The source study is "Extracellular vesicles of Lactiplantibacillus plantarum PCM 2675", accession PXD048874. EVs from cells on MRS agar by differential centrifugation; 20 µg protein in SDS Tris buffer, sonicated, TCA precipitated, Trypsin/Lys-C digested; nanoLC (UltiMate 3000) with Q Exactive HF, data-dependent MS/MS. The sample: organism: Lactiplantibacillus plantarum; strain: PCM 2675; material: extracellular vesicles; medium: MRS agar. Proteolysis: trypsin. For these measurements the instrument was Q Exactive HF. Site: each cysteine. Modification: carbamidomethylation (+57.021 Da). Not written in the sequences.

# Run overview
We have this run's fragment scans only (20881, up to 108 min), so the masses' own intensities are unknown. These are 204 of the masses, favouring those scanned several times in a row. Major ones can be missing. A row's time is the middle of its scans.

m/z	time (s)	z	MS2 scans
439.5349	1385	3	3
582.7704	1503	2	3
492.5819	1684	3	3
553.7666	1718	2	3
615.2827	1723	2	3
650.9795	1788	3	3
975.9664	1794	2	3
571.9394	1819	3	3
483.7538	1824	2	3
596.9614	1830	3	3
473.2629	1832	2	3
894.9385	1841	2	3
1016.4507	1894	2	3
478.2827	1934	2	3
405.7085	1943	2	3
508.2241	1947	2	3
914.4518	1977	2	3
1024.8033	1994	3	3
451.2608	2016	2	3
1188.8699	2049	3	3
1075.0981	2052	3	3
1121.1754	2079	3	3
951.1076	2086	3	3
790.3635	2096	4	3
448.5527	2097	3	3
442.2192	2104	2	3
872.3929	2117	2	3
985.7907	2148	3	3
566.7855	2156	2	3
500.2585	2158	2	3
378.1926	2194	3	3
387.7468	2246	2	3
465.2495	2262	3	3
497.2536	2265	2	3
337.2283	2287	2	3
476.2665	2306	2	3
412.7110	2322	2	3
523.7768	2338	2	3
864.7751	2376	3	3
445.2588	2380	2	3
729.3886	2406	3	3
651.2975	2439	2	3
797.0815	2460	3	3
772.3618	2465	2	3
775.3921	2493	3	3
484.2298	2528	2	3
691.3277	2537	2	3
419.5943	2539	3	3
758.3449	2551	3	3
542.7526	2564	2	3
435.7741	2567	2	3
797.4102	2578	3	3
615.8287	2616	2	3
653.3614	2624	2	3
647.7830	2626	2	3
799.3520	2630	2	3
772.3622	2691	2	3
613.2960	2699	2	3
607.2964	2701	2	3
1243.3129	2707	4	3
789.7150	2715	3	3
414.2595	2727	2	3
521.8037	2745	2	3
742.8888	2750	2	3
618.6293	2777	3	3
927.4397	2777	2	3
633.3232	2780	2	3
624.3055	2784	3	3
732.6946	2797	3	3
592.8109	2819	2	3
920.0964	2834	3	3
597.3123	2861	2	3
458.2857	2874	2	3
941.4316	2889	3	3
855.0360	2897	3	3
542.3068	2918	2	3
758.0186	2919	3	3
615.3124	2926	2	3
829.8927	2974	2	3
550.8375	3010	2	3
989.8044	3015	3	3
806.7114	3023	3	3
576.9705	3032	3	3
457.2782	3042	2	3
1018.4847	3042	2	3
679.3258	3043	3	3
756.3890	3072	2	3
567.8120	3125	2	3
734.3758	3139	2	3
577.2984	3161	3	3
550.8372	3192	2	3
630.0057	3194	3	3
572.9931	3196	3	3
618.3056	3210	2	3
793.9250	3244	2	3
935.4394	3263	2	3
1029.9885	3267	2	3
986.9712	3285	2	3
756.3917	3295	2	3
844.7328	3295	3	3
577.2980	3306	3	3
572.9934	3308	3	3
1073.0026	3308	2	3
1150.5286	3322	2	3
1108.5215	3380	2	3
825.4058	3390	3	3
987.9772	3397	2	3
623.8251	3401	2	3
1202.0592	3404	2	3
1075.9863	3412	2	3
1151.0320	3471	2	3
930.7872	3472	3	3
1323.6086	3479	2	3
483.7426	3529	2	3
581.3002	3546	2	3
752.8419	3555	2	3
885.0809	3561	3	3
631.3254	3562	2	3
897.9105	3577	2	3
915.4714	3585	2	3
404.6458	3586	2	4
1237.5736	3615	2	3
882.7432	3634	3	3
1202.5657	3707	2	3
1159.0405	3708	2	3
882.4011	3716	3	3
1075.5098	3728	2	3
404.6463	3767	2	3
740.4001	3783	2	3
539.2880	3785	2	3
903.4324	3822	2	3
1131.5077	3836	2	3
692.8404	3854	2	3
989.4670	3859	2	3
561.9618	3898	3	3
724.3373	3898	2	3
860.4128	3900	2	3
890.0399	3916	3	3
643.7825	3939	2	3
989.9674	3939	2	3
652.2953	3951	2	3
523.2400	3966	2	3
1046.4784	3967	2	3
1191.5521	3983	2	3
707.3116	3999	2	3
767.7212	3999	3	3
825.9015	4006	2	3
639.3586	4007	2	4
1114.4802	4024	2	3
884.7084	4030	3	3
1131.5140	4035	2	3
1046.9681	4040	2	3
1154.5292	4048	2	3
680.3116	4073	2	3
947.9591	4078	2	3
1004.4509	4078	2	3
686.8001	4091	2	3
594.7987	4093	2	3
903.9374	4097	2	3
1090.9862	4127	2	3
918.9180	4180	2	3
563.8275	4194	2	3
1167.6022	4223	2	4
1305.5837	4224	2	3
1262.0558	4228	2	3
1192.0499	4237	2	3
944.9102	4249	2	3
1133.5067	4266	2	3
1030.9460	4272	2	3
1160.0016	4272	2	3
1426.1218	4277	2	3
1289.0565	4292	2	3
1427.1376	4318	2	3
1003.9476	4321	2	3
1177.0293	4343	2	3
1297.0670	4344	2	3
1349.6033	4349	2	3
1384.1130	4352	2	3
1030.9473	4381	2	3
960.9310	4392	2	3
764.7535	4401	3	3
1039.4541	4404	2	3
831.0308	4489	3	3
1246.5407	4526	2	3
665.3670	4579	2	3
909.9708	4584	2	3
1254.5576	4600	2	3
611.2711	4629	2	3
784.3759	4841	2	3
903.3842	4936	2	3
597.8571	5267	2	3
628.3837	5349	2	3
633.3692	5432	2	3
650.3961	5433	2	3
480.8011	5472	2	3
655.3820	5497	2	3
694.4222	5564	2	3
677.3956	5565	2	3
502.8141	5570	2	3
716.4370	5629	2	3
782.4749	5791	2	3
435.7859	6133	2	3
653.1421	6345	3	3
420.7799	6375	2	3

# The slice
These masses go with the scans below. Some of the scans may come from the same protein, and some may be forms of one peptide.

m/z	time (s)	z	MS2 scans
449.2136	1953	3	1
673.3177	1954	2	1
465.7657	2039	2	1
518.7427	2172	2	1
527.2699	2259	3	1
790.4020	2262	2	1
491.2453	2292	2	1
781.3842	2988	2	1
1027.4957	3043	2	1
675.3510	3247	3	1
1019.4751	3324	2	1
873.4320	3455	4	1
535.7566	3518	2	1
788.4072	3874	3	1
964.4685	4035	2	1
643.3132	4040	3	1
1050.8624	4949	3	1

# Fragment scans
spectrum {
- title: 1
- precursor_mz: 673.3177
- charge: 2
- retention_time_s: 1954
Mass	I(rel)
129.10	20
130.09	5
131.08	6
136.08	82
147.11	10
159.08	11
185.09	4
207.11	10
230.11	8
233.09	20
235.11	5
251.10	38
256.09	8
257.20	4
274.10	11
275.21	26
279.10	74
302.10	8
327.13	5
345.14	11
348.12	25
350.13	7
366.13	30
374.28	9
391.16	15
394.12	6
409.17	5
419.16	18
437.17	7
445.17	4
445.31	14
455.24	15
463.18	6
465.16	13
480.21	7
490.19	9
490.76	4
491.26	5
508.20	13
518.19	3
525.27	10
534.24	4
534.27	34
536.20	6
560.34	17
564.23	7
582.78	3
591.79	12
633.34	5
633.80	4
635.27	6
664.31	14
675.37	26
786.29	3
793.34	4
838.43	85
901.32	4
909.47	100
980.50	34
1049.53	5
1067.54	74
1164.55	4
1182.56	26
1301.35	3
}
Assigned peaks:
m/z 147.11: y1+ +K
m/z 275.21: y2+ +K
m/z 374.28: y3+ +V
m/z 445.31: y4+ +A
m/z 560.34: y5+ +D
m/z 675.37: y6+ +D
m/z 838.43: y7+ +Y
m/z 909.47: y8+ +A
m/z 455.24: y8++
m/z 980.50: y9+ +A
m/z 490.76: y9++
m/z 1067.54: y10+ +S
m/z 534.27: y10++
m/z 1182.56: y11+ +D
m/z 591.79: y11++
m/z 279.10: b2+ +YD
m/z 366.13: b3+ +S
m/z 437.17: b4+ +A
m/z 508.20: b5+ +A
m/z 786.29: b7+ +YD
m/z 901.32: b8+ +D
m/z 129.10: y1-H2O+
m/z 130.09: y1-NH3+
m/z 257.20: y2-H2O+
m/z 1049.53: y10-H2O+
m/z 525.27: y10-H2O++
m/z 1164.55: y11-H2O+
m/z 582.78: y11-H2O++
m/z 348.12: b3-H2O+
m/z 419.16: b4-H2O+
m/z 490.19: b5-H2O+
m/z 251.10: a2+
m/z 409.17: a4+
m/z 480.21: a5+
m/z 664.31: p-H2O++
m/z 131.08: int. SA-CO
m/z 159.08: int. SA
m/z 207.11: int. AY-CO
m/z 230.11: int. SAA
m/z 235.11: int. AY
m/z 256.09: int. DSA-H2O
m/z 274.10: int. DSA
m/z 302.10: int. DDA
m/z 345.14: int. DSAA
m/z 350.13: int. AYD
m/z 394.12: int. YDD
m/z 465.16: int. AYDD
m/z 136.08: imm. Y
m/z 491.26: y9++ isotope
Likeliest peptide: YDSAAYDDAVKK (confidence 99%)
From: Oligopeptide-binding protein OppA (JH395_10100, A0A0G9FJ83, Lactiplantibacillus plantarum)

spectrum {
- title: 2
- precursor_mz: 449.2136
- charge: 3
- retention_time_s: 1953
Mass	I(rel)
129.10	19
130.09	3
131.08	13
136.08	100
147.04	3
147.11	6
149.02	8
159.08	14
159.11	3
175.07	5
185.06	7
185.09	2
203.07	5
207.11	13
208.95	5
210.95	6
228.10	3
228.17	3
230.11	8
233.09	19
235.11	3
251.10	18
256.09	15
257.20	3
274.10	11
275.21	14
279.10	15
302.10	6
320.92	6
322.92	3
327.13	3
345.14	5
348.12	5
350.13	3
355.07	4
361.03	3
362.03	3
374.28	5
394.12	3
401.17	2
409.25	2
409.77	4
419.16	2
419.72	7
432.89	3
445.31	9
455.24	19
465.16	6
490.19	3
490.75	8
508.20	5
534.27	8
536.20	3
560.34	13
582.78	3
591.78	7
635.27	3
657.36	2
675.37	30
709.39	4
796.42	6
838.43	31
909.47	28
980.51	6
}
The same neutral mass as scan 1, in a different charge state and at about the same time. Shared peaks include that scan's y6+, y7+, y8+, y8++, y9+, y9++, y10++ and y11++.
Assigned peaks:
m/z 147.11: y1+ +K
m/z 275.21: y2+ +K
m/z 374.28: y3+ +V
m/z 445.31: y4+ +A
m/z 560.34: y5+ +D
m/z 675.37: y6+ +D
m/z 838.43: y7+ +Y
m/z 419.72: y7++
m/z 909.47: y8+ +A
m/z 455.24: y8++
m/z 980.51: y9+ +A
m/z 490.75: y9++
m/z 534.27: y10++ +S
m/z 591.78: y11++ +D
m/z 279.10: b2+ +YD
m/z 508.20: b5+ +SAA
m/z 129.10: y1-H2O+
m/z 130.09: y1-NH3+
m/z 257.20: y2-H2O+
m/z 657.36: y6-H2O+
m/z 582.78: y11-H2O++
m/z 348.12: b3-H2O+
m/z 419.16: b4-H2O+
m/z 490.19: b5-H2O+
m/z 251.10: a2+
m/z 131.08: int. SA-CO
m/z 159.08: int. SA
m/z 175.07: int. DS-CO
m/z 185.06: int. DS-H2O
m/z 203.07: int. DS
m/z 207.11: int. AY-CO
m/z 228.17: int. VK
m/z 230.11: int. SAA
m/z 235.11: int. AY
m/z 256.09: int. DSA-H2O
m/z 274.10: int. DSA
m/z 302.10: int. DDA
m/z 345.14: int. DSAA
m/z 350.13: int. AYD
m/z 394.12: int. YDD
m/z 401.17: int. DDAV
m/z 465.16: int. AYDD
m/z 136.08: imm. Y
Likeliest peptide: YDSAAYDDAVKK (confidence 99%)
From: Oligopeptide-binding protein OppA (JH395_10100, A0A0G9FJ83, Lactiplantibacillus plantarum)

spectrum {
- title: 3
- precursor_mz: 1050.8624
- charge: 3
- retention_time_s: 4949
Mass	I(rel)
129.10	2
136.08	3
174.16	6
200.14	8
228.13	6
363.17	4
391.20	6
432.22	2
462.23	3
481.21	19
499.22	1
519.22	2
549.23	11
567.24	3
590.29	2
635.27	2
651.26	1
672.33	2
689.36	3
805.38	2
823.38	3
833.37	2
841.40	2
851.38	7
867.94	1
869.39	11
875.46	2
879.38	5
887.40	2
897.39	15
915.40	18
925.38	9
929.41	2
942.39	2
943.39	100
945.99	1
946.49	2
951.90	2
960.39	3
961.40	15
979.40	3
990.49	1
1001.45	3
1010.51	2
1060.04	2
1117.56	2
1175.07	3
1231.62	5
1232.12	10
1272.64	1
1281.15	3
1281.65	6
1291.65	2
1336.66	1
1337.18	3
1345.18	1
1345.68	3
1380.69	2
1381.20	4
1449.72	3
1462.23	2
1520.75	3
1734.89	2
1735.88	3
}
Assigned peaks:
m/z 432.22: y4+
m/z 875.46: y8+
m/z 990.49: y9+ +D
m/z 1291.65: y12+ +STL
m/z 1449.72: y14+ +SA
m/z 1520.75: y15+ +A
m/z 1734.89: y17+ +TL
m/z 867.94: y17++
m/z 945.99: y19++ +GV
m/z 1010.51: y20++ +E
m/z 1060.04: y21++ +V
m/z 1117.56: y22++ +D
m/z 1175.07: y23++ +D
m/z 1231.62: y24++ +I
m/z 1281.15: y25++ +V
m/z 1345.18: y26++ +Q
m/z 1380.69: y27++ +A
m/z 1462.23: y28++ +Y
m/z 228.13: b2+ +NI
m/z 391.20: b3+ +Y
m/z 462.23: b4+ +A
m/z 590.29: b5+ +Q
m/z 689.36: b6+ +V
m/z 129.10: y1-H2O+
m/z 1272.64: y25-NH3++
m/z 1336.66: y26-NH3++
m/z 672.33: b6-NH3+
m/z 200.14: a2+
m/z 363.17: int. YAQ
m/z 136.08: imm. Y
m/z 946.49: y19++ isotope
m/z 1232.12: y24++ isotope
m/z 1281.65: y25++ isotope
m/z 1345.68: y26++ isotope
m/z 1381.20: y27++ isotope
m/z 1735.88: y17+ isotope
Likeliest peptide: NIYAQVIDDVEGVTLASASTLDSEVKGNNK (confidence 99%)
From: Large ribosomal subunit protein uL18 (rplR, Q88XX0, Lactiplantibacillus plantarum)

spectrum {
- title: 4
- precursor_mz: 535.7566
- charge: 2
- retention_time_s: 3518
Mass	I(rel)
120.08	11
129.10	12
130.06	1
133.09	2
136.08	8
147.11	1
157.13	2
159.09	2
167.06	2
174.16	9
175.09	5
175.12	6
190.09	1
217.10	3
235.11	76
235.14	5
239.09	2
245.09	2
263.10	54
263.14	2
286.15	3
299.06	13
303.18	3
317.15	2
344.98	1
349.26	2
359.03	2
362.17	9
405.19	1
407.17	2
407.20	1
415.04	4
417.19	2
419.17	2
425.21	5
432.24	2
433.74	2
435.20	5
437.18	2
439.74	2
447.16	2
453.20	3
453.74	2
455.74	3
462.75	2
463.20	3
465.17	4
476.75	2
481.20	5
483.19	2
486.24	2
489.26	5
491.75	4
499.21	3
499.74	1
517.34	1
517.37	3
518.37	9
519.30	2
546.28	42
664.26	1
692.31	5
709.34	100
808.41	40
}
Assigned peaks:
m/z 175.12: y1+ +R
m/z 303.18: y2+ +Q
m/z 489.26: y3+ +W
m/z 546.28: y4+ +G
m/z 709.34: y5+ +Y
m/z 808.41: y6+ +V
m/z 263.10: b2+ +DF
m/z 362.17: b3+ +V
m/z 286.15: y2-NH3+
m/z 692.31: y5-NH3+
m/z 245.09: b2-H2O+
m/z 235.11: a2+
m/z 235.14: int. VY-CO
m/z 263.14: int. VY
m/z 407.17: int. YGW
m/z 120.08: imm. F
m/z 136.08: imm. Y
m/z 159.09: imm. W
Likeliest peptide: DFVYGWQR (confidence 99%)
From: Oligopeptide-binding protein OppA (JH395_10100, A0A0G9FJ83, Lactiplantibacillus plantarum)

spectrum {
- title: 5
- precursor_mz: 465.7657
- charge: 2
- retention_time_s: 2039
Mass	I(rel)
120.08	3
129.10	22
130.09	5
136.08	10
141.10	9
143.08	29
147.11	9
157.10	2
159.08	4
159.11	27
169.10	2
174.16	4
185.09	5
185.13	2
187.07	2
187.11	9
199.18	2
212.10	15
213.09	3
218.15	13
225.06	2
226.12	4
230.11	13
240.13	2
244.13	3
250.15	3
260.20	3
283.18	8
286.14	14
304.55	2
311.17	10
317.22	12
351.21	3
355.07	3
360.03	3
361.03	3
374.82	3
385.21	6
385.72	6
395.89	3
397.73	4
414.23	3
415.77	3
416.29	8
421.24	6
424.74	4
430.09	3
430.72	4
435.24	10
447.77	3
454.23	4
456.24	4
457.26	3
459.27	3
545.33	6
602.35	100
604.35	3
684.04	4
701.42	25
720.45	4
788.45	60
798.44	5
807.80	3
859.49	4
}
Assigned peaks:
m/z 147.11: y1+ +K
m/z 218.15: y2+ +A
m/z 317.22: y3+ +V
m/z 416.29: y4+ +V
m/z 545.33: y5+ +E
m/z 602.35: y6+ +G
m/z 701.42: y7+ +V
m/z 351.21: y7++
m/z 788.45: y8+ +S
m/z 859.49: y9+ +A
m/z 143.08: b2+ +AA
m/z 230.11: b3+ +S
m/z 129.10: y1-H2O+
m/z 130.09: y1-NH3+
m/z 385.72: y8-H2O++
m/z 421.24: y9-H2O++
m/z 212.10: b3-H2O+
m/z 311.17: b4-H2O+
m/z 157.10: int. VG
m/z 159.08: int. AS
m/z 159.11: int. SV-CO
m/z 169.10: int. SV-H2O
m/z 187.07: int. GE
m/z 187.11: int. SV
m/z 226.12: int. SVG-H2O
m/z 244.13: int. SVG
m/z 286.14: int. VGE
m/z 385.21: int. VGEV
Likeliest peptide: AASVGEVVAK (confidence 99%)
From: Large ribosomal subunit protein uL18 (rplR, Q88XX0, Lactiplantibacillus plantarum)

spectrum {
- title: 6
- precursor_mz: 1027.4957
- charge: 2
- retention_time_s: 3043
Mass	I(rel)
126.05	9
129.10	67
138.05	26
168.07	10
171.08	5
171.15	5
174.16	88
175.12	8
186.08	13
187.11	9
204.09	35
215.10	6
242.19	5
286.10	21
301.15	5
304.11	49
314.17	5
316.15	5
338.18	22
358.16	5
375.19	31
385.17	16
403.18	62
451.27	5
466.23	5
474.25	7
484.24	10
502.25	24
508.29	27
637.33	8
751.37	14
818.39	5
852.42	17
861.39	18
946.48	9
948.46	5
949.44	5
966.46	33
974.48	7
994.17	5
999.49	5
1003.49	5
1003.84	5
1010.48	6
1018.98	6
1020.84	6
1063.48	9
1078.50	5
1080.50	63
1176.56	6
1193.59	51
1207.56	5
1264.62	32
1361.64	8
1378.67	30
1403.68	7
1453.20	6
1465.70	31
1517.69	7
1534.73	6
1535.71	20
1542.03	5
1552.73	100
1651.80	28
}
Assigned peaks:
m/z 175.12: y1+ +R
m/z 338.18: y2+ +Y
m/z 451.27: y3+ +L
m/z 508.29: y4+ +G
m/z 637.33: y5+ +E
m/z 751.37: y6+ +N
m/z 852.42: y7+ +T
m/z 966.46: y8+ +N
m/z 1080.50: y9+ +N
m/z 1193.59: y10+ +L
m/z 1264.62: y11+ +A
m/z 1378.67: y12+ +N
m/z 1465.70: y13+ +S
m/z 1552.73: y14+ +S
m/z 1651.80: y15+ +V
m/z 304.11: b3+ +STD
m/z 403.18: b4+ +V
m/z 502.25: b5+ +V
m/z 861.39: b9+
m/z 974.48: b10+ +L
m/z 948.46: y8-H2O+
m/z 949.44: y8-NH3+
m/z 1063.48: y9-NH3+
m/z 1176.56: y10-NH3+
m/z 1361.64: y12-NH3+
m/z 1534.73: y14-H2O+
m/z 1535.71: y14-NH3+
m/z 171.08: b2-H2O+
m/z 286.10: b3-H2O+
m/z 385.17: b4-H2O+
m/z 484.24: b5-H2O+
m/z 375.19: a4+
m/z 474.25: a5+
m/z 946.48: a10+
m/z 1018.98: p-NH3++
m/z 187.11: int. VS
m/z 215.10: int. DV
m/z 314.17: int. DVV
m/z 316.15: int. TDV
Likeliest peptide: STDVVSSNALNNTNEGLYR (confidence 99%)
From: Oligopeptide-binding protein OppA (JH395_10100, A0A0G9FJ83, Lactiplantibacillus plantarum)

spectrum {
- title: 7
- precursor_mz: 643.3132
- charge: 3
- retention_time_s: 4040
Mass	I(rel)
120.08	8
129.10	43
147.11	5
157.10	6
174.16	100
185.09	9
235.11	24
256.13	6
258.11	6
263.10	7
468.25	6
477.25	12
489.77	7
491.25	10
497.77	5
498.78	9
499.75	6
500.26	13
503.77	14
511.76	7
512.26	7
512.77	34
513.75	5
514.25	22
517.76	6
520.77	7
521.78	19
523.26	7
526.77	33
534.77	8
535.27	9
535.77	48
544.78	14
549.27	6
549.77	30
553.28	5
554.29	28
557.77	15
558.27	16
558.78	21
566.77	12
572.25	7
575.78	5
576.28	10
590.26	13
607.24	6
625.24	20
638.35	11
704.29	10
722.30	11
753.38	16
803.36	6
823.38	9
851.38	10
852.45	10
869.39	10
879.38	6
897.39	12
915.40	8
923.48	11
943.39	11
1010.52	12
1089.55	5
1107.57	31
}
Assigned peaks:
m/z 147.11: y1+ +K
m/z 638.35: y5+
m/z 753.38: y6+ +D
m/z 852.45: y7+ +V
m/z 923.48: y8+ +A
m/z 1010.52: y9+ +S
m/z 1107.57: y10+ +P
m/z 554.29: y10++
m/z 263.10: b2+ +DF
m/z 722.30: b7+
m/z 129.10: y1-H2O+
m/z 1089.55: y10-H2O+
m/z 704.29: b7-H2O+
m/z 803.36: b8-H2O+
m/z 235.11: a2+
m/z 256.13: int. PSA
m/z 258.11: int. DAA
m/z 120.08: imm. F
Likeliest peptide: DFTTDAAVPSAVDYNLTK (confidence 99%)
From: Oligopeptide-binding protein OppA (JH395_10100, A0A0G9FJ83, Lactiplantibacillus plantarum)

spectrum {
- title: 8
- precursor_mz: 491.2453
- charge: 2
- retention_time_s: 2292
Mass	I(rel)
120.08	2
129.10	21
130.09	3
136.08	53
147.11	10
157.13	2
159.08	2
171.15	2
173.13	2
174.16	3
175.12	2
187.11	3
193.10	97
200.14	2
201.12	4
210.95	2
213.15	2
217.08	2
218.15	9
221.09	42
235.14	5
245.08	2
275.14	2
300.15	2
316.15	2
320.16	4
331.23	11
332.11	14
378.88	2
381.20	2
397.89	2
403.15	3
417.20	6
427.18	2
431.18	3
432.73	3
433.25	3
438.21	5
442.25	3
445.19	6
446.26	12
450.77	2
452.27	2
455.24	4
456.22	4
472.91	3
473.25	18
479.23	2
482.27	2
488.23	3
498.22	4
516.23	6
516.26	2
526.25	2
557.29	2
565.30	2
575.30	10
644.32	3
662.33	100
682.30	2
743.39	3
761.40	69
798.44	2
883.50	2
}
Assigned peaks:
m/z 147.11: y1+ +K
m/z 218.15: y2+ +A
m/z 331.23: y3+ +L
m/z 446.26: y4+ +D
m/z 575.30: y5+ +E
m/z 662.33: y6+ +S
m/z 761.40: y7+ +V
m/z 381.20: y7++
m/z 221.09: b2+ +GY
m/z 320.16: b3+ +V
m/z 129.10: y1-H2O+
m/z 130.09: y1-NH3+
m/z 200.14: y2-H2O+
m/z 201.12: y2-NH3+
m/z 557.29: y5-H2O+
m/z 644.32: y6-H2O+
m/z 743.39: y7-H2O+
m/z 193.10: a2+
m/z 187.11: int. VS
m/z 217.08: int. SE
m/z 245.08: int. ED
m/z 300.15: int. DLA
m/z 316.15: int. VSE
m/z 332.11: int. SED
m/z 431.18: int. VSED
m/z 445.19: int. SEDL
m/z 136.08: imm. Y
Likeliest peptide: GYVSEDLAK (confidence 90%)
From: Oligopeptide-binding protein OppA (JH395_10100, A0A0G9FJ83, Lactiplantibacillus plantarum)

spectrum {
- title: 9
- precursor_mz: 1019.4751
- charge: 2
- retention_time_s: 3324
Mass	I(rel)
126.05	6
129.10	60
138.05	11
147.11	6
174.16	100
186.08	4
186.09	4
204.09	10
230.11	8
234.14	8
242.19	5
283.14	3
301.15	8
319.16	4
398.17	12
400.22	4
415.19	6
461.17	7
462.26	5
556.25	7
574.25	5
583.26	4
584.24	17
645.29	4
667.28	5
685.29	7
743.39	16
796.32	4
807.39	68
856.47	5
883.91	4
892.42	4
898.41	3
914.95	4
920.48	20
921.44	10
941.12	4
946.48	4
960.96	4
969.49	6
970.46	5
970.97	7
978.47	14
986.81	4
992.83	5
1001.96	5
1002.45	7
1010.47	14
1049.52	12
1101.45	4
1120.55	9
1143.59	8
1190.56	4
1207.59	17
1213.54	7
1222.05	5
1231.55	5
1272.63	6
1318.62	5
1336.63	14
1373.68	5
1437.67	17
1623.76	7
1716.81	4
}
Assigned peaks:
m/z 147.11: y1+ +K
m/z 234.14: y2+ +S
m/z 462.26: y4+ +DI
m/z 807.39: y7+ +PTM(ox)
m/z 920.48: y8+ +L
m/z 1049.52: y9+ +E
m/z 1120.55: y10+ +A
m/z 1207.59: y11+ +S
m/z 1336.63: y12+ +E
m/z 1437.67: y13+ +T
m/z 1623.76: y14+ +W
m/z 230.11: b2+ +QT
m/z 301.15: b3+ +A
m/z 415.19: b4+ +N
m/z 1231.55: b11+
m/z 129.10: y1-H2O+
m/z 743.39: y7-CH4SO+
m/z 856.47: y8-CH4SO+
m/z 1143.59: y11-CH4SO+
m/z 1190.56: y11-NH3+
m/z 1272.63: y12-CH4SO+
m/z 1318.62: y12-H2O+
m/z 1373.68: y13-CH4SO+
m/z 283.14: b3-H2O+
m/z 398.17: b4-NH3+
m/z 583.26: b5-H2O+
m/z 584.24: b5-NH3+
m/z 685.29: b6-NH3+
m/z 1101.45: b10-NH3+
m/z 1213.54: b11-H2O+
m/z 1010.47: p-H2O++
m/z 186.09: int. AN
m/z 461.17: int. PTM(ox)D
m/z 574.25: int. PTM(ox)DI
Likeliest peptide: QTANWTESAELPTM(ox)DISK (confidence 99%)
From: Oligopeptide-binding protein OppA (JH395_10100, A0A0G9FJ83, Lactiplantibacillus plantarum)

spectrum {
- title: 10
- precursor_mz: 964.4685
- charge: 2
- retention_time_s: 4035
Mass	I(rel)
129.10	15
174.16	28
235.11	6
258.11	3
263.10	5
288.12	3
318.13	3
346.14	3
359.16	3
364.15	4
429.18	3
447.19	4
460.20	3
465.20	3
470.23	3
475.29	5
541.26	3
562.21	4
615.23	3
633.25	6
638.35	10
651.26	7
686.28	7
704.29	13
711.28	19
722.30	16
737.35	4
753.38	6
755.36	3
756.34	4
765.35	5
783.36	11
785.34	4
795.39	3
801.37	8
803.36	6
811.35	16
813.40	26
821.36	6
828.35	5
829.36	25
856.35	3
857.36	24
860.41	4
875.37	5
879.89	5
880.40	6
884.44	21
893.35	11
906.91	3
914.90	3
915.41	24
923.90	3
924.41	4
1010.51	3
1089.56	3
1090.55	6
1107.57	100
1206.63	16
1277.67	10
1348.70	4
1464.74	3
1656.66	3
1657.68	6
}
The same neutral mass as scan 7, at another charge and at about the same time. Recurring here: that scan's b2+, b7+, y5+, y6+, y9+ and y10+.
Assigned peaks:
m/z 475.29: y4+
m/z 638.35: y5+ +Y
m/z 753.38: y6+ +D
m/z 1010.51: y9+ +SAV
m/z 1107.57: y10+ +P
m/z 1206.63: y11+ +V
m/z 1277.67: y12+ +A
m/z 1348.70: y13+ +A
m/z 263.10: b2+ +DF
m/z 364.15: b3+ +T
m/z 465.20: b4+ +T
m/z 651.26: b6+ +DA
m/z 722.30: b7+ +A
m/z 821.36: b8+ +V
m/z 129.10: y1-H2O+
m/z 1089.56: y10-H2O+
m/z 1090.55: y10-NH3+
m/z 346.14: b3-H2O+
m/z 447.19: b4-H2O+
m/z 562.21: b5-H2O+
m/z 633.25: b6-H2O+
m/z 704.29: b7-H2O+
m/z 803.36: b8-H2O+
m/z 235.11: a2+
m/z 258.11: int. DAA
m/z 288.12: int. TDA
m/z 318.13: int. TTD
m/z 359.16: int. TDAA
m/z 470.23: int. PSAVD
Likeliest peptide: DFTTDAAVPSAVDYNLTK (confidence 99%)
From: Oligopeptide-binding protein OppA (JH395_10100, A0A0G9FJ83, Lactiplantibacillus plantarum)

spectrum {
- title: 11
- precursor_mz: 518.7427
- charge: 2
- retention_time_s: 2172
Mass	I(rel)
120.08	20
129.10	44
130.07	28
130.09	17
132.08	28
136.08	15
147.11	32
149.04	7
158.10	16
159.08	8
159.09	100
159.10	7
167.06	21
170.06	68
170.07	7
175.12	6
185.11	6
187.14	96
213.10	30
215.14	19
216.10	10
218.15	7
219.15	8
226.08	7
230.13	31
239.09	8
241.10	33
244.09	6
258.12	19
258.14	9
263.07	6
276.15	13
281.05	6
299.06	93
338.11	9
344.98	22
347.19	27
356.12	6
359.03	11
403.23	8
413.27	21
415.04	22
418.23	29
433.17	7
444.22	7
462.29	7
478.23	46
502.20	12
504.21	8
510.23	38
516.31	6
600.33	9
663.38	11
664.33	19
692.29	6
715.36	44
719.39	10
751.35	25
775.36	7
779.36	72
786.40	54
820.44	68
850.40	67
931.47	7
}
Assigned peaks:
m/z 147.11: y1+ +K
m/z 276.15: y2+ +E
m/z 347.19: y3+ +A
m/z 418.23: y4+ +A
m/z 664.33: y6+ +M(ox)V
m/z 779.36: y7+ +D
m/z 850.40: y8+ +A
m/z 258.12: b2+ +WA
m/z 129.10: y1-H2O+
m/z 130.09: y1-NH3+
m/z 258.14: y2-H2O+
m/z 600.33: y6-CH4SO+
m/z 715.36: y7-CH4SO+
m/z 786.40: y8-CH4SO+
m/z 230.13: a2+
m/z 510.23: p-NH3++
m/z 433.17: int. ADM(ox)V
m/z 159.09: imm. W
Likeliest peptide: WADM(ox)VAAEK (confidence 99%)
From: Oligopeptide-binding protein OppA (JH395_10100, A0A0G9FJ83, Lactiplantibacillus plantarum)

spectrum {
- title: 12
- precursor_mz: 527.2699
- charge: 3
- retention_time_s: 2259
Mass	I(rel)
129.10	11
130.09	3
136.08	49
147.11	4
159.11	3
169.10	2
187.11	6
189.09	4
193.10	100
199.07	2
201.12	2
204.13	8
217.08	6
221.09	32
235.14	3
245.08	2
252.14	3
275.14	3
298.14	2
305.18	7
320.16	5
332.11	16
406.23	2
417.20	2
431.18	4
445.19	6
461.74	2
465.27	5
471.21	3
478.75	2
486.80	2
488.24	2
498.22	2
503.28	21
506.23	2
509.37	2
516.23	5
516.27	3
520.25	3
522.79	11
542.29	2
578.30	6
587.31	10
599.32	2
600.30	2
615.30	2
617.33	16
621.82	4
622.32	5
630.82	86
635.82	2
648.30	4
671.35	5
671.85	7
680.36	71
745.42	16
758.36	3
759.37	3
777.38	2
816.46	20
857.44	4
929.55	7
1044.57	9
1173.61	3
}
Compared with scan 8, this peptide measures about 598.31 Da heavier. Shared peaks include scan 8's b2+, b3+ and y1+. Shifted by that mass, divided by the ion's charge: scan 8's y2+ to 816.46 (y8+ here), y3+ to 929.55 (y9+ here), y4+ to 1044.57 (y10+ here), y5+ to 1173.61 (y11+ here), y7++ to 680.36 (y13++ here).
Assigned peaks:
m/z 147.11: y1+ +K
m/z 204.13: y2+ +G
m/z 305.18: y3+ +T
m/z 406.23: y4+ +T
m/z 503.28: y5+ +P
m/z 252.14: y5++
m/z 617.33: y6+ +N
m/z 745.42: y7+ +K
m/z 816.46: y8+ +A
m/z 929.55: y9+ +L
m/z 465.27: y9++
m/z 1044.57: y10+ +D
m/z 522.79: y10++
m/z 1173.61: y11+ +E
m/z 587.31: y11++
m/z 630.82: y12++ +S
m/z 680.36: y13++ +V
m/z 221.09: b2+ +GY
m/z 320.16: b3+ +V
m/z 129.10: y1-H2O+
m/z 130.09: y1-NH3+
m/z 187.11: y2-NH3+
m/z 599.32: y6-H2O+
m/z 600.30: y6-NH3+
m/z 578.30: y11-H2O++
m/z 621.82: y12-H2O++
m/z 671.35: y13-H2O++
m/z 193.10: a2+
m/z 189.09: int. SE-CO
m/z 199.07: int. SE-H2O
m/z 217.08: int. SE
m/z 245.08: int. ED
m/z 332.11: int. SED
m/z 431.18: int. VSED
m/z 445.19: int. SEDL
m/z 136.08: imm. Y
m/z 622.32: y12-H2O++ isotope
m/z 671.85: y13-H2O++ isotope
Likeliest peptide: GYVSEDLAKNPTTGK (confidence 99%)
From: Oligopeptide-binding protein OppA (JH395_10100, A0A0G9FJ83, Lactiplantibacillus plantarum)

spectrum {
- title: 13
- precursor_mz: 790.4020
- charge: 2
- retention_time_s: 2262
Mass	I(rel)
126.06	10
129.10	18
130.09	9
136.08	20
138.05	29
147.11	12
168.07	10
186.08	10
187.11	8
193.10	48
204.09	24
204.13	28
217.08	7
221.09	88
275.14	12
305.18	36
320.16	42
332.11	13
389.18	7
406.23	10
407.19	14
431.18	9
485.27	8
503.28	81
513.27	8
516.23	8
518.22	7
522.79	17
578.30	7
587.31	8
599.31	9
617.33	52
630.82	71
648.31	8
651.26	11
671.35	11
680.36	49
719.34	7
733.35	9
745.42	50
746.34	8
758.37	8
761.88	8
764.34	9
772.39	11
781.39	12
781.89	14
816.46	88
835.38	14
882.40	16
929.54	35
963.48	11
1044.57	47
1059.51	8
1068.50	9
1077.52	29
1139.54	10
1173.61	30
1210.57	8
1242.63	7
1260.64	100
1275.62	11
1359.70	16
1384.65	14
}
Same neutral mass as scan 12, at another charge and at about the same time. The peaks in common include scan 12's y8+, y9+, y10+, y10++, y11+, y11++, y12++ and y13++.
Assigned peaks:
m/z 147.11: y1+ +K
m/z 204.13: y2+ +G
m/z 305.18: y3+ +T
m/z 406.23: y4+ +T
m/z 503.28: y5+ +P
m/z 617.33: y6+ +N
m/z 745.42: y7+ +K
m/z 816.46: y8+ +A
m/z 929.54: y9+ +L
m/z 1044.57: y10+ +D
m/z 522.79: y10++
m/z 1173.61: y11+ +E
m/z 587.31: y11++
m/z 1260.64: y12+ +S
m/z 630.82: y12++
m/z 1359.70: y13+ +V
m/z 680.36: y13++
m/z 761.88: y14++ +Y
m/z 221.09: b2+ +GY
m/z 320.16: b3+ +V
m/z 407.19: b4+ +S
m/z 651.26: b6+ +ED
m/z 764.34: b7+ +L
m/z 835.38: b8+ +A
m/z 963.48: b9+ +K
m/z 1077.52: b10+ +N
m/z 1275.62: b12+ +PT
m/z 129.10: y1-H2O+
m/z 130.09: y1-NH3+
m/z 187.11: y2-NH3+
m/z 485.27: y5-H2O+
m/z 599.31: y6-H2O+
m/z 578.30: y11-H2O++
m/z 1242.63: y12-H2O+
m/z 671.35: y13-H2O++
m/z 389.18: b4-H2O+
m/z 518.22: b5-H2O+
m/z 746.34: b7-H2O+
m/z 1059.51: b10-H2O+
m/z 193.10: a2+
m/z 781.39: p-H2O++
m/z 781.89: p-NH3++
m/z 217.08: int. SE
m/z 332.11: int. SED
m/z 431.18: int. VSED
m/z 136.08: imm. Y
Likeliest peptide: GYVSEDLAKNPTTGK (confidence 99%)
From: Oligopeptide-binding protein OppA (JH395_10100, A0A0G9FJ83, Lactiplantibacillus plantarum)

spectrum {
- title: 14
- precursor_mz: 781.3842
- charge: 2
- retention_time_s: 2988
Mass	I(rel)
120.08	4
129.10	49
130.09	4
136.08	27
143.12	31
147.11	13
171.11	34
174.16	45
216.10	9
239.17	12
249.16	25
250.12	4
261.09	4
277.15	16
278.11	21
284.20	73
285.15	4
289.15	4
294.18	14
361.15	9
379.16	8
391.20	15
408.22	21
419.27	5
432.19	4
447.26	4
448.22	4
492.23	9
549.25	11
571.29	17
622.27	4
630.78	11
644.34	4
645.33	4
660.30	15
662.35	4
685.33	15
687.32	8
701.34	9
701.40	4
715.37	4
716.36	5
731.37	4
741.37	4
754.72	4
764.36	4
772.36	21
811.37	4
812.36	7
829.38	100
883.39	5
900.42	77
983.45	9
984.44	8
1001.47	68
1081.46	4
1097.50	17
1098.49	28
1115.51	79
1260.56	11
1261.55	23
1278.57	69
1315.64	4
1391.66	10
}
Assigned peaks:
m/z 147.11: y1+ +K
m/z 294.18: y2+ +F
m/z 408.22: y3+ +N
m/z 571.29: y4+ +Y
m/z 685.33: y5+ +N
m/z 772.36: y6+ +S
m/z 829.38: y7+ +G
m/z 900.42: y8+ +A
m/z 1001.47: y9+ +T
m/z 1115.51: y10+ +N
m/z 1278.57: y11+ +Y
m/z 1391.66: y12+ +I
m/z 171.11: b2+ +GI
m/z 284.20: b3+ +I
m/z 447.26: b4+ +Y
m/z 662.35: b6+ +NT
m/z 129.10: y1-H2O+
m/z 130.09: y1-NH3+
m/z 277.15: y2-NH3+
m/z 391.20: y3-NH3+
m/z 811.37: y7-H2O+
m/z 812.36: y7-NH3+
m/z 883.39: y8-NH3+
m/z 983.45: y9-H2O+
m/z 984.44: y9-NH3+
m/z 492.23: y9-H2O++
m/z 1097.50: y10-H2O+
m/z 1098.49: y10-NH3+
m/z 549.25: y10-H2O++
m/z 1260.56: y11-H2O+
m/z 1261.55: y11-NH3+
m/z 630.78: y11-H2O++
m/z 687.32: y12-H2O++
m/z 644.34: b6-H2O+
m/z 645.33: b6-NH3+
m/z 715.37: b7-H2O+
m/z 716.36: b7-NH3+
m/z 143.12: a2+
m/z 419.27: a4+
m/z 216.10: int. NT
m/z 250.12: int. YN-CO
m/z 278.11: int. YN
m/z 361.15: int. YNT-H2O
m/z 379.16: int. YNT
m/z 120.08: imm. F
m/z 136.08: imm. Y
Likeliest peptide: GIIYNTAGSNYNFK (confidence 99%)
From: Oligopeptide-binding protein OppA (JH395_10100, A0A0G9FJ83, Lactiplantibacillus plantarum)

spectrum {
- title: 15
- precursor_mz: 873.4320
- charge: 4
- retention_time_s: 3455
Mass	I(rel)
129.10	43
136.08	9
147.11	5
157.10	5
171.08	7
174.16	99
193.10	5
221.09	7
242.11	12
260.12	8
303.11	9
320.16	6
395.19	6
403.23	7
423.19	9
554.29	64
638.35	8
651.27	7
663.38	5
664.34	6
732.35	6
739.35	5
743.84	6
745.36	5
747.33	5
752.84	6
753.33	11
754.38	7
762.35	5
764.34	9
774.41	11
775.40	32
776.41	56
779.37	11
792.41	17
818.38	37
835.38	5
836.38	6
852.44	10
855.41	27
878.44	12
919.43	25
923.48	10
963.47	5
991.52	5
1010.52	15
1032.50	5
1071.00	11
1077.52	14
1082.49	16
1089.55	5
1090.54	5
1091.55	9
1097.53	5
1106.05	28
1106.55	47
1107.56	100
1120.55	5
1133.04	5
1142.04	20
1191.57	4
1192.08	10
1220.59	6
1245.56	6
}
Assigned peaks:
m/z 147.11: y1+ +K
m/z 638.35: y5+
m/z 852.44: y7+ +VD
m/z 923.48: y8+ +A
m/z 1010.52: y9+ +S
m/z 1107.56: y10+ +P
m/z 554.29: y10++
m/z 221.09: b2+ +GY
m/z 320.16: b3+ +V
m/z 764.34: b7+
m/z 835.38: b8+ +A
m/z 963.47: b9+ +K
m/z 1077.52: b10+ +N
m/z 1071.00: b20++
m/z 1142.04: b22++ +AA
m/z 1191.57: b23++ +V
m/z 129.10: y1-H2O+
m/z 1089.55: y10-H2O+
m/z 1090.54: y10-NH3+
m/z 1097.53: b21-H2O++
m/z 1133.04: b22-H2O++
m/z 193.10: a2+
m/z 242.11: int. TTG-H2O
m/z 260.12: int. TTG
m/z 136.08: imm. Y
m/z 836.38: b8+ isotope
m/z 1091.55: y10-NH3+ isotope
m/z 1192.08: b23++ isotope
Likeliest peptide: GYVSEDLAKNPTTGKDFTTDAAVPSAVDYNLTK at M+2 (confidence 90%)
From: Oligopeptide-binding protein OppA (JH395_10100, A0A0G9FJ83, Lactiplantibacillus plantarum)

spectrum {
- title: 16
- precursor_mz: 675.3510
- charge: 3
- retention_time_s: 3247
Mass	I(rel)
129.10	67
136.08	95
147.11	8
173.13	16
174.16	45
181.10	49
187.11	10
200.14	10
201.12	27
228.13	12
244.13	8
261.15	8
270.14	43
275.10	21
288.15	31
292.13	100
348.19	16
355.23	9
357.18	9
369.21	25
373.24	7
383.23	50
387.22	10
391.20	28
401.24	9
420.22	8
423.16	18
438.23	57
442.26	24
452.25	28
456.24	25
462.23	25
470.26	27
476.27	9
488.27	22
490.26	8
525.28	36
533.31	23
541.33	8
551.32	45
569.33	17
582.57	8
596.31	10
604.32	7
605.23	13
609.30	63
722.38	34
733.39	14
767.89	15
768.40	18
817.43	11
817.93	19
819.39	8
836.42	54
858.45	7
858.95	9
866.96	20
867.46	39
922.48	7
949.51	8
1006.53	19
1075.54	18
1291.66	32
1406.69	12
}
Assigned peaks:
m/z 147.11: y1+ +K
m/z 261.15: y2+ +N
m/z 348.19: y3+ +S
m/z 462.23: y4+ +N
m/z 609.30: y5+ +F
m/z 722.38: y6+ +L
m/z 836.42: y7+ +N
m/z 949.51: y8+ +L
m/z 1006.53: y9+ +G
m/z 1291.66: y12+ +PST
m/z 1406.69: y13+ +D
m/z 767.89: y14++ +K
m/z 817.43: y15++ +V
m/z 866.96: y16++ +V
m/z 292.13: b2+ +YQ
m/z 391.20: b3+ +V
m/z 490.26: b4+ +V
m/z 733.39: b6+ +KD
m/z 1075.54: b10+
m/z 129.10: y1-H2O+
m/z 244.13: y2-NH3+
m/z 819.39: y7-NH3+
m/z 858.45: y16-NH3++
m/z 922.48: y17-NH3++
m/z 275.10: b2-NH3+
m/z 200.14: int. QV-CO
m/z 228.13: int. QV
m/z 442.26: int. VVKD
m/z 456.24: int. PSTGL
m/z 136.08: imm. Y
m/z 768.40: y14++ isotope
m/z 817.93: y15++ isotope
m/z 858.95: y16-NH3++ isotope
m/z 867.46: y16++ isotope
Likeliest peptide: YQVVKDPSTGLNLFNSNK (confidence 99%)
From: Oligopeptide-binding protein OppA (JH395_10100, A0A0G9FJ83, Lactiplantibacillus plantarum)

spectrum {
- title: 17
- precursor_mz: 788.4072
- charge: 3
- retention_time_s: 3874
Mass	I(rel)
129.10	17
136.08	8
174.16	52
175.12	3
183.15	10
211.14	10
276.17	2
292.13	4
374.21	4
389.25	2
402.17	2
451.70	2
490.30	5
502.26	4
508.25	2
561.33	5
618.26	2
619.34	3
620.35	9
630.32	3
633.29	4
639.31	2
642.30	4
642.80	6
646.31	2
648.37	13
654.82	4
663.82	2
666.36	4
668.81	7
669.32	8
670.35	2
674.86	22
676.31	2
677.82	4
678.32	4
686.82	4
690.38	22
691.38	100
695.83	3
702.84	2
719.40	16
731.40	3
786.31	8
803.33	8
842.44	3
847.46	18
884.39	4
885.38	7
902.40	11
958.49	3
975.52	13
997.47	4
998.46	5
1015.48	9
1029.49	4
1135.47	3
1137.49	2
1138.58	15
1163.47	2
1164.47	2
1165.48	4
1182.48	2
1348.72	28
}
Assigned peaks:
m/z 175.12: y1+ +R
m/z 276.17: y2+ +T
m/z 389.25: y3+ +L
m/z 490.30: y4+ +T
m/z 561.33: y5+ +A
m/z 648.37: y6+ +S
m/z 719.40: y7+ +A
m/z 847.46: y8+ +Q
m/z 975.52: y9+ +Q
m/z 1138.58: y10+ +Y
m/z 1348.72: y12+ +PI
m/z 674.86: y12++
m/z 731.40: y13++ +I
m/z 618.26: b5+
m/z 803.33: b7+ +QG
m/z 902.40: b8+ +V
m/z 1015.48: b9+ +I
m/z 958.49: y9-NH3+
m/z 666.36: y12-NH3++
m/z 786.31: b7-NH3+
m/z 884.39: b8-H2O+
m/z 885.38: b8-NH3+
m/z 997.47: b9-H2O+
m/z 998.46: b9-NH3+
m/z 374.21: int. PIY
m/z 502.26: int. PIYQ
m/z 630.32: int. PIYQQ
m/z 136.08: imm. Y
Likeliest peptide: QLM(ox)NDQGVIPIYQQASATLTR (confidence 99%)
From: Oligopeptide-binding protein OppA (JH395_10100, A0A0G9FJ83, Lactiplantibacillus plantarum)

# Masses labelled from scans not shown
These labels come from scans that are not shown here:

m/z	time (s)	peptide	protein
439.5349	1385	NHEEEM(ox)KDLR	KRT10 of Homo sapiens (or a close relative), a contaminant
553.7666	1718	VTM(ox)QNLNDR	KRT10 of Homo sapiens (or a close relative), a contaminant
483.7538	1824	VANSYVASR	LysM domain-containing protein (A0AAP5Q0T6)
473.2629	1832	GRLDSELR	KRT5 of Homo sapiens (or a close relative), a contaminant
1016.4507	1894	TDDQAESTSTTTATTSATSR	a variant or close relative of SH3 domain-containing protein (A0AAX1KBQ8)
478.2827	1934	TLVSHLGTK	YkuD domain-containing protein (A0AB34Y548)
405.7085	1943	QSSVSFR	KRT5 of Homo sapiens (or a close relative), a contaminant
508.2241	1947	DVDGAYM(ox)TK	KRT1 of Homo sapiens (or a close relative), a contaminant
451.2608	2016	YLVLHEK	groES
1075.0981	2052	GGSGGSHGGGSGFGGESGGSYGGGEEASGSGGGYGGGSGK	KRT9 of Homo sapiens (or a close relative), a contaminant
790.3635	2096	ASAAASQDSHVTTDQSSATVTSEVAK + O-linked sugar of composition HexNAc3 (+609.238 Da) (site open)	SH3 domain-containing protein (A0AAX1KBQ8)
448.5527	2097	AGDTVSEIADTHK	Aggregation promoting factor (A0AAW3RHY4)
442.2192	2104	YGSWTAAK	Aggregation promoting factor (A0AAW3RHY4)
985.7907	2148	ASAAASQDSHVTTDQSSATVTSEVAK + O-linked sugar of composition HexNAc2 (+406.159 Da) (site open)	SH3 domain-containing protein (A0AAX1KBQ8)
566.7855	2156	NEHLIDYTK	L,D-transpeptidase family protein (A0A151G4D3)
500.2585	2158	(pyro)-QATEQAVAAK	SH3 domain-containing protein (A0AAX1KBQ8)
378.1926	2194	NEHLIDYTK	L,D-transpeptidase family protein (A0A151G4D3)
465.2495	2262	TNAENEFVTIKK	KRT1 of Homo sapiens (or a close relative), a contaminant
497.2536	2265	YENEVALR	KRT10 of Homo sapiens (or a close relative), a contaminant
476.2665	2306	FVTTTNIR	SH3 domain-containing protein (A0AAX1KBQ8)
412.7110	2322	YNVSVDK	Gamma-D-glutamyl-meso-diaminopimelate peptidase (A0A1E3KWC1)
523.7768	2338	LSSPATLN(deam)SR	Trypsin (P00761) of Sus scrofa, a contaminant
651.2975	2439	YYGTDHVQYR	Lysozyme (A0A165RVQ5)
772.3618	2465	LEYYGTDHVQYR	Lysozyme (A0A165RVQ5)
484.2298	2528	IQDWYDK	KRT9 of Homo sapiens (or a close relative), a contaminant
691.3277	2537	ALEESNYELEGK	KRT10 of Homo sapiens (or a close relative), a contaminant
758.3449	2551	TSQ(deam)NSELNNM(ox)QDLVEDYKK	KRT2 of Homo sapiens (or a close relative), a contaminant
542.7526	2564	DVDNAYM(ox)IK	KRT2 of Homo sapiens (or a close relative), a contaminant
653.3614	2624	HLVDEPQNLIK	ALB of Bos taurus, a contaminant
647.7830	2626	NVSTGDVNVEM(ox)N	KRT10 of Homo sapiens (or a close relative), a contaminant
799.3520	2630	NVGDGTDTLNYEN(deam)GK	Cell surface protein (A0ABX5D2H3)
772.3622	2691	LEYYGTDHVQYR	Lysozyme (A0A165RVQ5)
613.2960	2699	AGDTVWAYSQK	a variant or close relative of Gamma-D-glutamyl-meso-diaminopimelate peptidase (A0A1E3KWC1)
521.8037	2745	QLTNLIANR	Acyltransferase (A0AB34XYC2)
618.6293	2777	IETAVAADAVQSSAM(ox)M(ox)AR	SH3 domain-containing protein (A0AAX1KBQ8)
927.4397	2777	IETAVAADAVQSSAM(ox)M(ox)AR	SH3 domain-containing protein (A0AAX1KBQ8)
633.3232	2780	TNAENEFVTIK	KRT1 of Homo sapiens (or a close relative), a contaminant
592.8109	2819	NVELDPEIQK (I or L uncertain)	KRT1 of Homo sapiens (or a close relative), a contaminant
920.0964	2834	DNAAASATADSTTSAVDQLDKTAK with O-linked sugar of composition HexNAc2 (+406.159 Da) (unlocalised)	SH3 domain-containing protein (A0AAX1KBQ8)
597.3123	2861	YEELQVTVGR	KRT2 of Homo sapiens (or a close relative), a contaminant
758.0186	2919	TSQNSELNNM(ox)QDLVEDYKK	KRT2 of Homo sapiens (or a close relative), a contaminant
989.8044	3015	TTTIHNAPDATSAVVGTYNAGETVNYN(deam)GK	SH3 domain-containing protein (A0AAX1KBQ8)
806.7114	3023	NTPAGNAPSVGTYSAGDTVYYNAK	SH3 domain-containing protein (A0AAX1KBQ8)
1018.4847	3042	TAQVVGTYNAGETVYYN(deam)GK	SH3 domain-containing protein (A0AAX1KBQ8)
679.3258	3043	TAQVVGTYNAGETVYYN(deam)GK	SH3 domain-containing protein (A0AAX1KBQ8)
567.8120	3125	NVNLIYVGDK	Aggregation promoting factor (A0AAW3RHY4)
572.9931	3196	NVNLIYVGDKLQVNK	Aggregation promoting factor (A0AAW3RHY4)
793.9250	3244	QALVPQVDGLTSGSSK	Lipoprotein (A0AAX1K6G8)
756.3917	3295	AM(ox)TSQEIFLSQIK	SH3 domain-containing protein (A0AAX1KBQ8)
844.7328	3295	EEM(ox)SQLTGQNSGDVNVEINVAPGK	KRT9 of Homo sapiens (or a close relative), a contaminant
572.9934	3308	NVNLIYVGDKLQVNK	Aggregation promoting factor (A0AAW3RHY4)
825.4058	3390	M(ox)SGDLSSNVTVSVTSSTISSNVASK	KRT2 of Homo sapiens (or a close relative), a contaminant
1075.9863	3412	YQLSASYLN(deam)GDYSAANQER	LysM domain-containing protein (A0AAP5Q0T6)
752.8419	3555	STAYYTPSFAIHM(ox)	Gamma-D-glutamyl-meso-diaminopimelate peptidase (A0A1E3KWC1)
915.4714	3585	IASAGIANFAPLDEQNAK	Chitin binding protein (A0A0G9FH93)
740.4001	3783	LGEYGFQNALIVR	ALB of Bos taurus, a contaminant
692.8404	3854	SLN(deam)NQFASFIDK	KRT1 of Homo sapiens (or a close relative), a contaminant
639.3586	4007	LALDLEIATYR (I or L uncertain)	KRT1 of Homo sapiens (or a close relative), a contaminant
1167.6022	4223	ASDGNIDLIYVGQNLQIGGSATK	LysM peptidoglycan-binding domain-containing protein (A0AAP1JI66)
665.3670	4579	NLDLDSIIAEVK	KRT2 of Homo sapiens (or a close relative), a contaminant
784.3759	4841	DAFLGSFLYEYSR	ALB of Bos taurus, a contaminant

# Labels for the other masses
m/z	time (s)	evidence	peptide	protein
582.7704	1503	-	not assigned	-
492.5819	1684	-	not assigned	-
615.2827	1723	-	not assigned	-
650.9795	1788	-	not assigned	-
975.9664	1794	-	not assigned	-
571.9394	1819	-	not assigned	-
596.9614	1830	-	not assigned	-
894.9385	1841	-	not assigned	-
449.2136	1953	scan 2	YDSAAYDDAVKK	Oligopeptide-binding protein OppA (A0A0G9FJ83)
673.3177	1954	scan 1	YDSAAYDDAVKK	Oligopeptide-binding protein OppA (A0A0G9FJ83)
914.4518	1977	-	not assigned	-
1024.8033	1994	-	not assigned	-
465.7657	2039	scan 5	AASVGEVVAK	rplR
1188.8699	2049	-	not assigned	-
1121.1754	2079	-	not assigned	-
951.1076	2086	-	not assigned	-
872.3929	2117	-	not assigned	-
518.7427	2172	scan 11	WADM(ox)VAAEK	Oligopeptide-binding protein OppA (A0A0G9FJ83)
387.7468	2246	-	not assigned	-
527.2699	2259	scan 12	GYVSEDLAKNPTTGK	Oligopeptide-binding protein OppA (A0A0G9FJ83)
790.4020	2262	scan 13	GYVSEDLAKNPTTGK	Oligopeptide-binding protein OppA (A0A0G9FJ83)
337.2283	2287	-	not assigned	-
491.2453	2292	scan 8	GYVSEDLAK	Oligopeptide-binding protein OppA (A0A0G9FJ83)
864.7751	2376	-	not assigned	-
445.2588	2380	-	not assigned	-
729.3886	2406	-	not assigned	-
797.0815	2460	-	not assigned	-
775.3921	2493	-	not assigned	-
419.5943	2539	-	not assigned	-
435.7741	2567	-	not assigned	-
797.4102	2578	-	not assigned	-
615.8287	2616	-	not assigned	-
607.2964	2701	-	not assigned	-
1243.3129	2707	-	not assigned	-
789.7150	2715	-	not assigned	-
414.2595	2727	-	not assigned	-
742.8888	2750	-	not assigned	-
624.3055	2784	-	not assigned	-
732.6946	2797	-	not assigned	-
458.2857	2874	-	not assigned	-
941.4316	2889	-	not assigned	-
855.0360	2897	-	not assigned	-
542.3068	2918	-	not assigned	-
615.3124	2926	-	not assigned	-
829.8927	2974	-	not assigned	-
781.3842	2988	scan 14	GIIYNTAGSNYNFK	Oligopeptide-binding protein OppA (A0A0G9FJ83)
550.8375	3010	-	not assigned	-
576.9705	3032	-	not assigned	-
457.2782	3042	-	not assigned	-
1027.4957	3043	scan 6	STDVVSSNALNNTNEGLYR	Oligopeptide-binding protein OppA (A0A0G9FJ83)
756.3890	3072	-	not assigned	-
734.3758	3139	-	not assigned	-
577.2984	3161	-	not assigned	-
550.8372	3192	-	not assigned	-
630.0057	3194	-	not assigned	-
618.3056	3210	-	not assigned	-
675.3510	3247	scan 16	YQVVKDPSTGLNLFNSNK	Oligopeptide-binding protein OppA (A0A0G9FJ83)
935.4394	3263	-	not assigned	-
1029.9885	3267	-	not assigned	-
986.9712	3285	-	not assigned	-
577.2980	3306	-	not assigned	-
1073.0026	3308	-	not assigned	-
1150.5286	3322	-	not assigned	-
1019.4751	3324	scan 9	QTANWTESAELPTM(ox)DISK	Oligopeptide-binding protein OppA (A0A0G9FJ83)
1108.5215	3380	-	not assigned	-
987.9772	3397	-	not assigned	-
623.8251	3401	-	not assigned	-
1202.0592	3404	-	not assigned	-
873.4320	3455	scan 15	GYVSEDLAKNPTTGKDFTTDAAVPSAVDYNLTK at M+2	Oligopeptide-binding protein OppA (A0A0G9FJ83)
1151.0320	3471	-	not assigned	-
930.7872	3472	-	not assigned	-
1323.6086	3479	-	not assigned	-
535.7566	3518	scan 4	DFVYGWQR	Oligopeptide-binding protein OppA (A0A0G9FJ83)
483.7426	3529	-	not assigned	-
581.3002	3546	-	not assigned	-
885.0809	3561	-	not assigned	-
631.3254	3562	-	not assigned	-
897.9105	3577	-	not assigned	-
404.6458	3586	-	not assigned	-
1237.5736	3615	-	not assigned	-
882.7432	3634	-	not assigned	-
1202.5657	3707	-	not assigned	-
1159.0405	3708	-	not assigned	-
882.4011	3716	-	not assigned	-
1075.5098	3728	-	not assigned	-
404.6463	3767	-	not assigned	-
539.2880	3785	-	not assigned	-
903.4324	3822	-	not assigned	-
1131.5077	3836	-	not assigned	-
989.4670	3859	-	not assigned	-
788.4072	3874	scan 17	QLM(ox)NDQGVIPIYQQASATLTR	Oligopeptide-binding protein OppA (A0A0G9FJ83)
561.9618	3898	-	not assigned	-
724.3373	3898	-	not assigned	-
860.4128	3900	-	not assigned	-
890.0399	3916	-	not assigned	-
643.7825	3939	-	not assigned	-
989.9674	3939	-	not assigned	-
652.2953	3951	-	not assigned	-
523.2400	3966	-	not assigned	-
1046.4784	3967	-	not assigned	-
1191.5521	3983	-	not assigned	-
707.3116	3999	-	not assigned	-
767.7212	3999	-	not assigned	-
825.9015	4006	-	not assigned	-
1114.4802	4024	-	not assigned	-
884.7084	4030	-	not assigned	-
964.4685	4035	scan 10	DFTTDAAVPSAVDYNLTK	Oligopeptide-binding protein OppA (A0A0G9FJ83)
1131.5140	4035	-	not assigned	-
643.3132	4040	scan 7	DFTTDAAVPSAVDYNLTK	Oligopeptide-binding protein OppA (A0A0G9FJ83)
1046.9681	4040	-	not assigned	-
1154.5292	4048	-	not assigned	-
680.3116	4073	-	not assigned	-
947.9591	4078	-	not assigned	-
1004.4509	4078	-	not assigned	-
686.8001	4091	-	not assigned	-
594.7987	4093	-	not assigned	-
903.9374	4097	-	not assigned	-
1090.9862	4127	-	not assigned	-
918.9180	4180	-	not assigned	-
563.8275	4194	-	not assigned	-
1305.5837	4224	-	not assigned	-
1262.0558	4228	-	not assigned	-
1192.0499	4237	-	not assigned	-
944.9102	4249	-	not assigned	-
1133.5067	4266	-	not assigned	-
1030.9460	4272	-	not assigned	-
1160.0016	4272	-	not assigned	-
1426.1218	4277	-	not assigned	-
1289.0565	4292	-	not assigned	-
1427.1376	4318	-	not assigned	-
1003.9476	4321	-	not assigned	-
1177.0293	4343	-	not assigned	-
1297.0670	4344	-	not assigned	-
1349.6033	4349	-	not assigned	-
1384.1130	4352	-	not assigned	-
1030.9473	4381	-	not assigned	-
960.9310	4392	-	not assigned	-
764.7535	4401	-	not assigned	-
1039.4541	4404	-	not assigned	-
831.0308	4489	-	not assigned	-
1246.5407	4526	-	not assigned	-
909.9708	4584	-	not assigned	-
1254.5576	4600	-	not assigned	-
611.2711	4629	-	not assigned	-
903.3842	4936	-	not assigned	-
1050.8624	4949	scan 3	NIYAQVIDDVEGVTLASASTLDSEVKGNNK	rplR
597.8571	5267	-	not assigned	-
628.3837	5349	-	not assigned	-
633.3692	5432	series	likely a PEG-type polymer or detergent, one of a series 44.026 Da apart in neutral mass	-
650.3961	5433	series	likely a PEG-type polymer or detergent, one of a series 44.026 Da apart in neutral mass	-
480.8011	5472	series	likely a PEG-type polymer or detergent, one of a series 44.026 Da apart in neutral mass	-
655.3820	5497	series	likely a PEG-type polymer or detergent, one of a series 44.026 Da apart in neutral mass	-
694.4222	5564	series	likely a PEG-type polymer or detergent, one of a series 44.026 Da apart in neutral mass	-
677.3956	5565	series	likely a PEG-type polymer or detergent, one of a series 44.026 Da apart in neutral mass	-
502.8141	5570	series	likely a PEG-type polymer or detergent, one of a series 44.026 Da apart in neutral mass	-
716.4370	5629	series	likely a PEG-type polymer or detergent, one of a series 44.026 Da apart in neutral mass	-
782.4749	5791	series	likely a PEG-type polymer or detergent, one of a series 44.026 Da apart in neutral mass	-
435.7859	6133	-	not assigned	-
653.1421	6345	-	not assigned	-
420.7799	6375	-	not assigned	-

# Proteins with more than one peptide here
- Scans 1, 2, 4, 6, 7, 8, 9, 10, 11, 12, 13, 14, 15, 16 and 17: 12 peptides of Oligopeptide-binding protein OppA (JH395_10100, A0A0G9FJ83, Lactiplantibacillus plantarum). These scans cover residues 34-70, 114-121, 245-262, 340-372, 471-482, 495-524 and 529-542 of its 547 residues.
- Scans 3 and 5: 2 peptides of Large ribosomal subunit protein uL18 (rplR, Q88XX0, Lactiplantibacillus plantarum). These scans cover residues 39-68 and 72-81 of its 118 residues.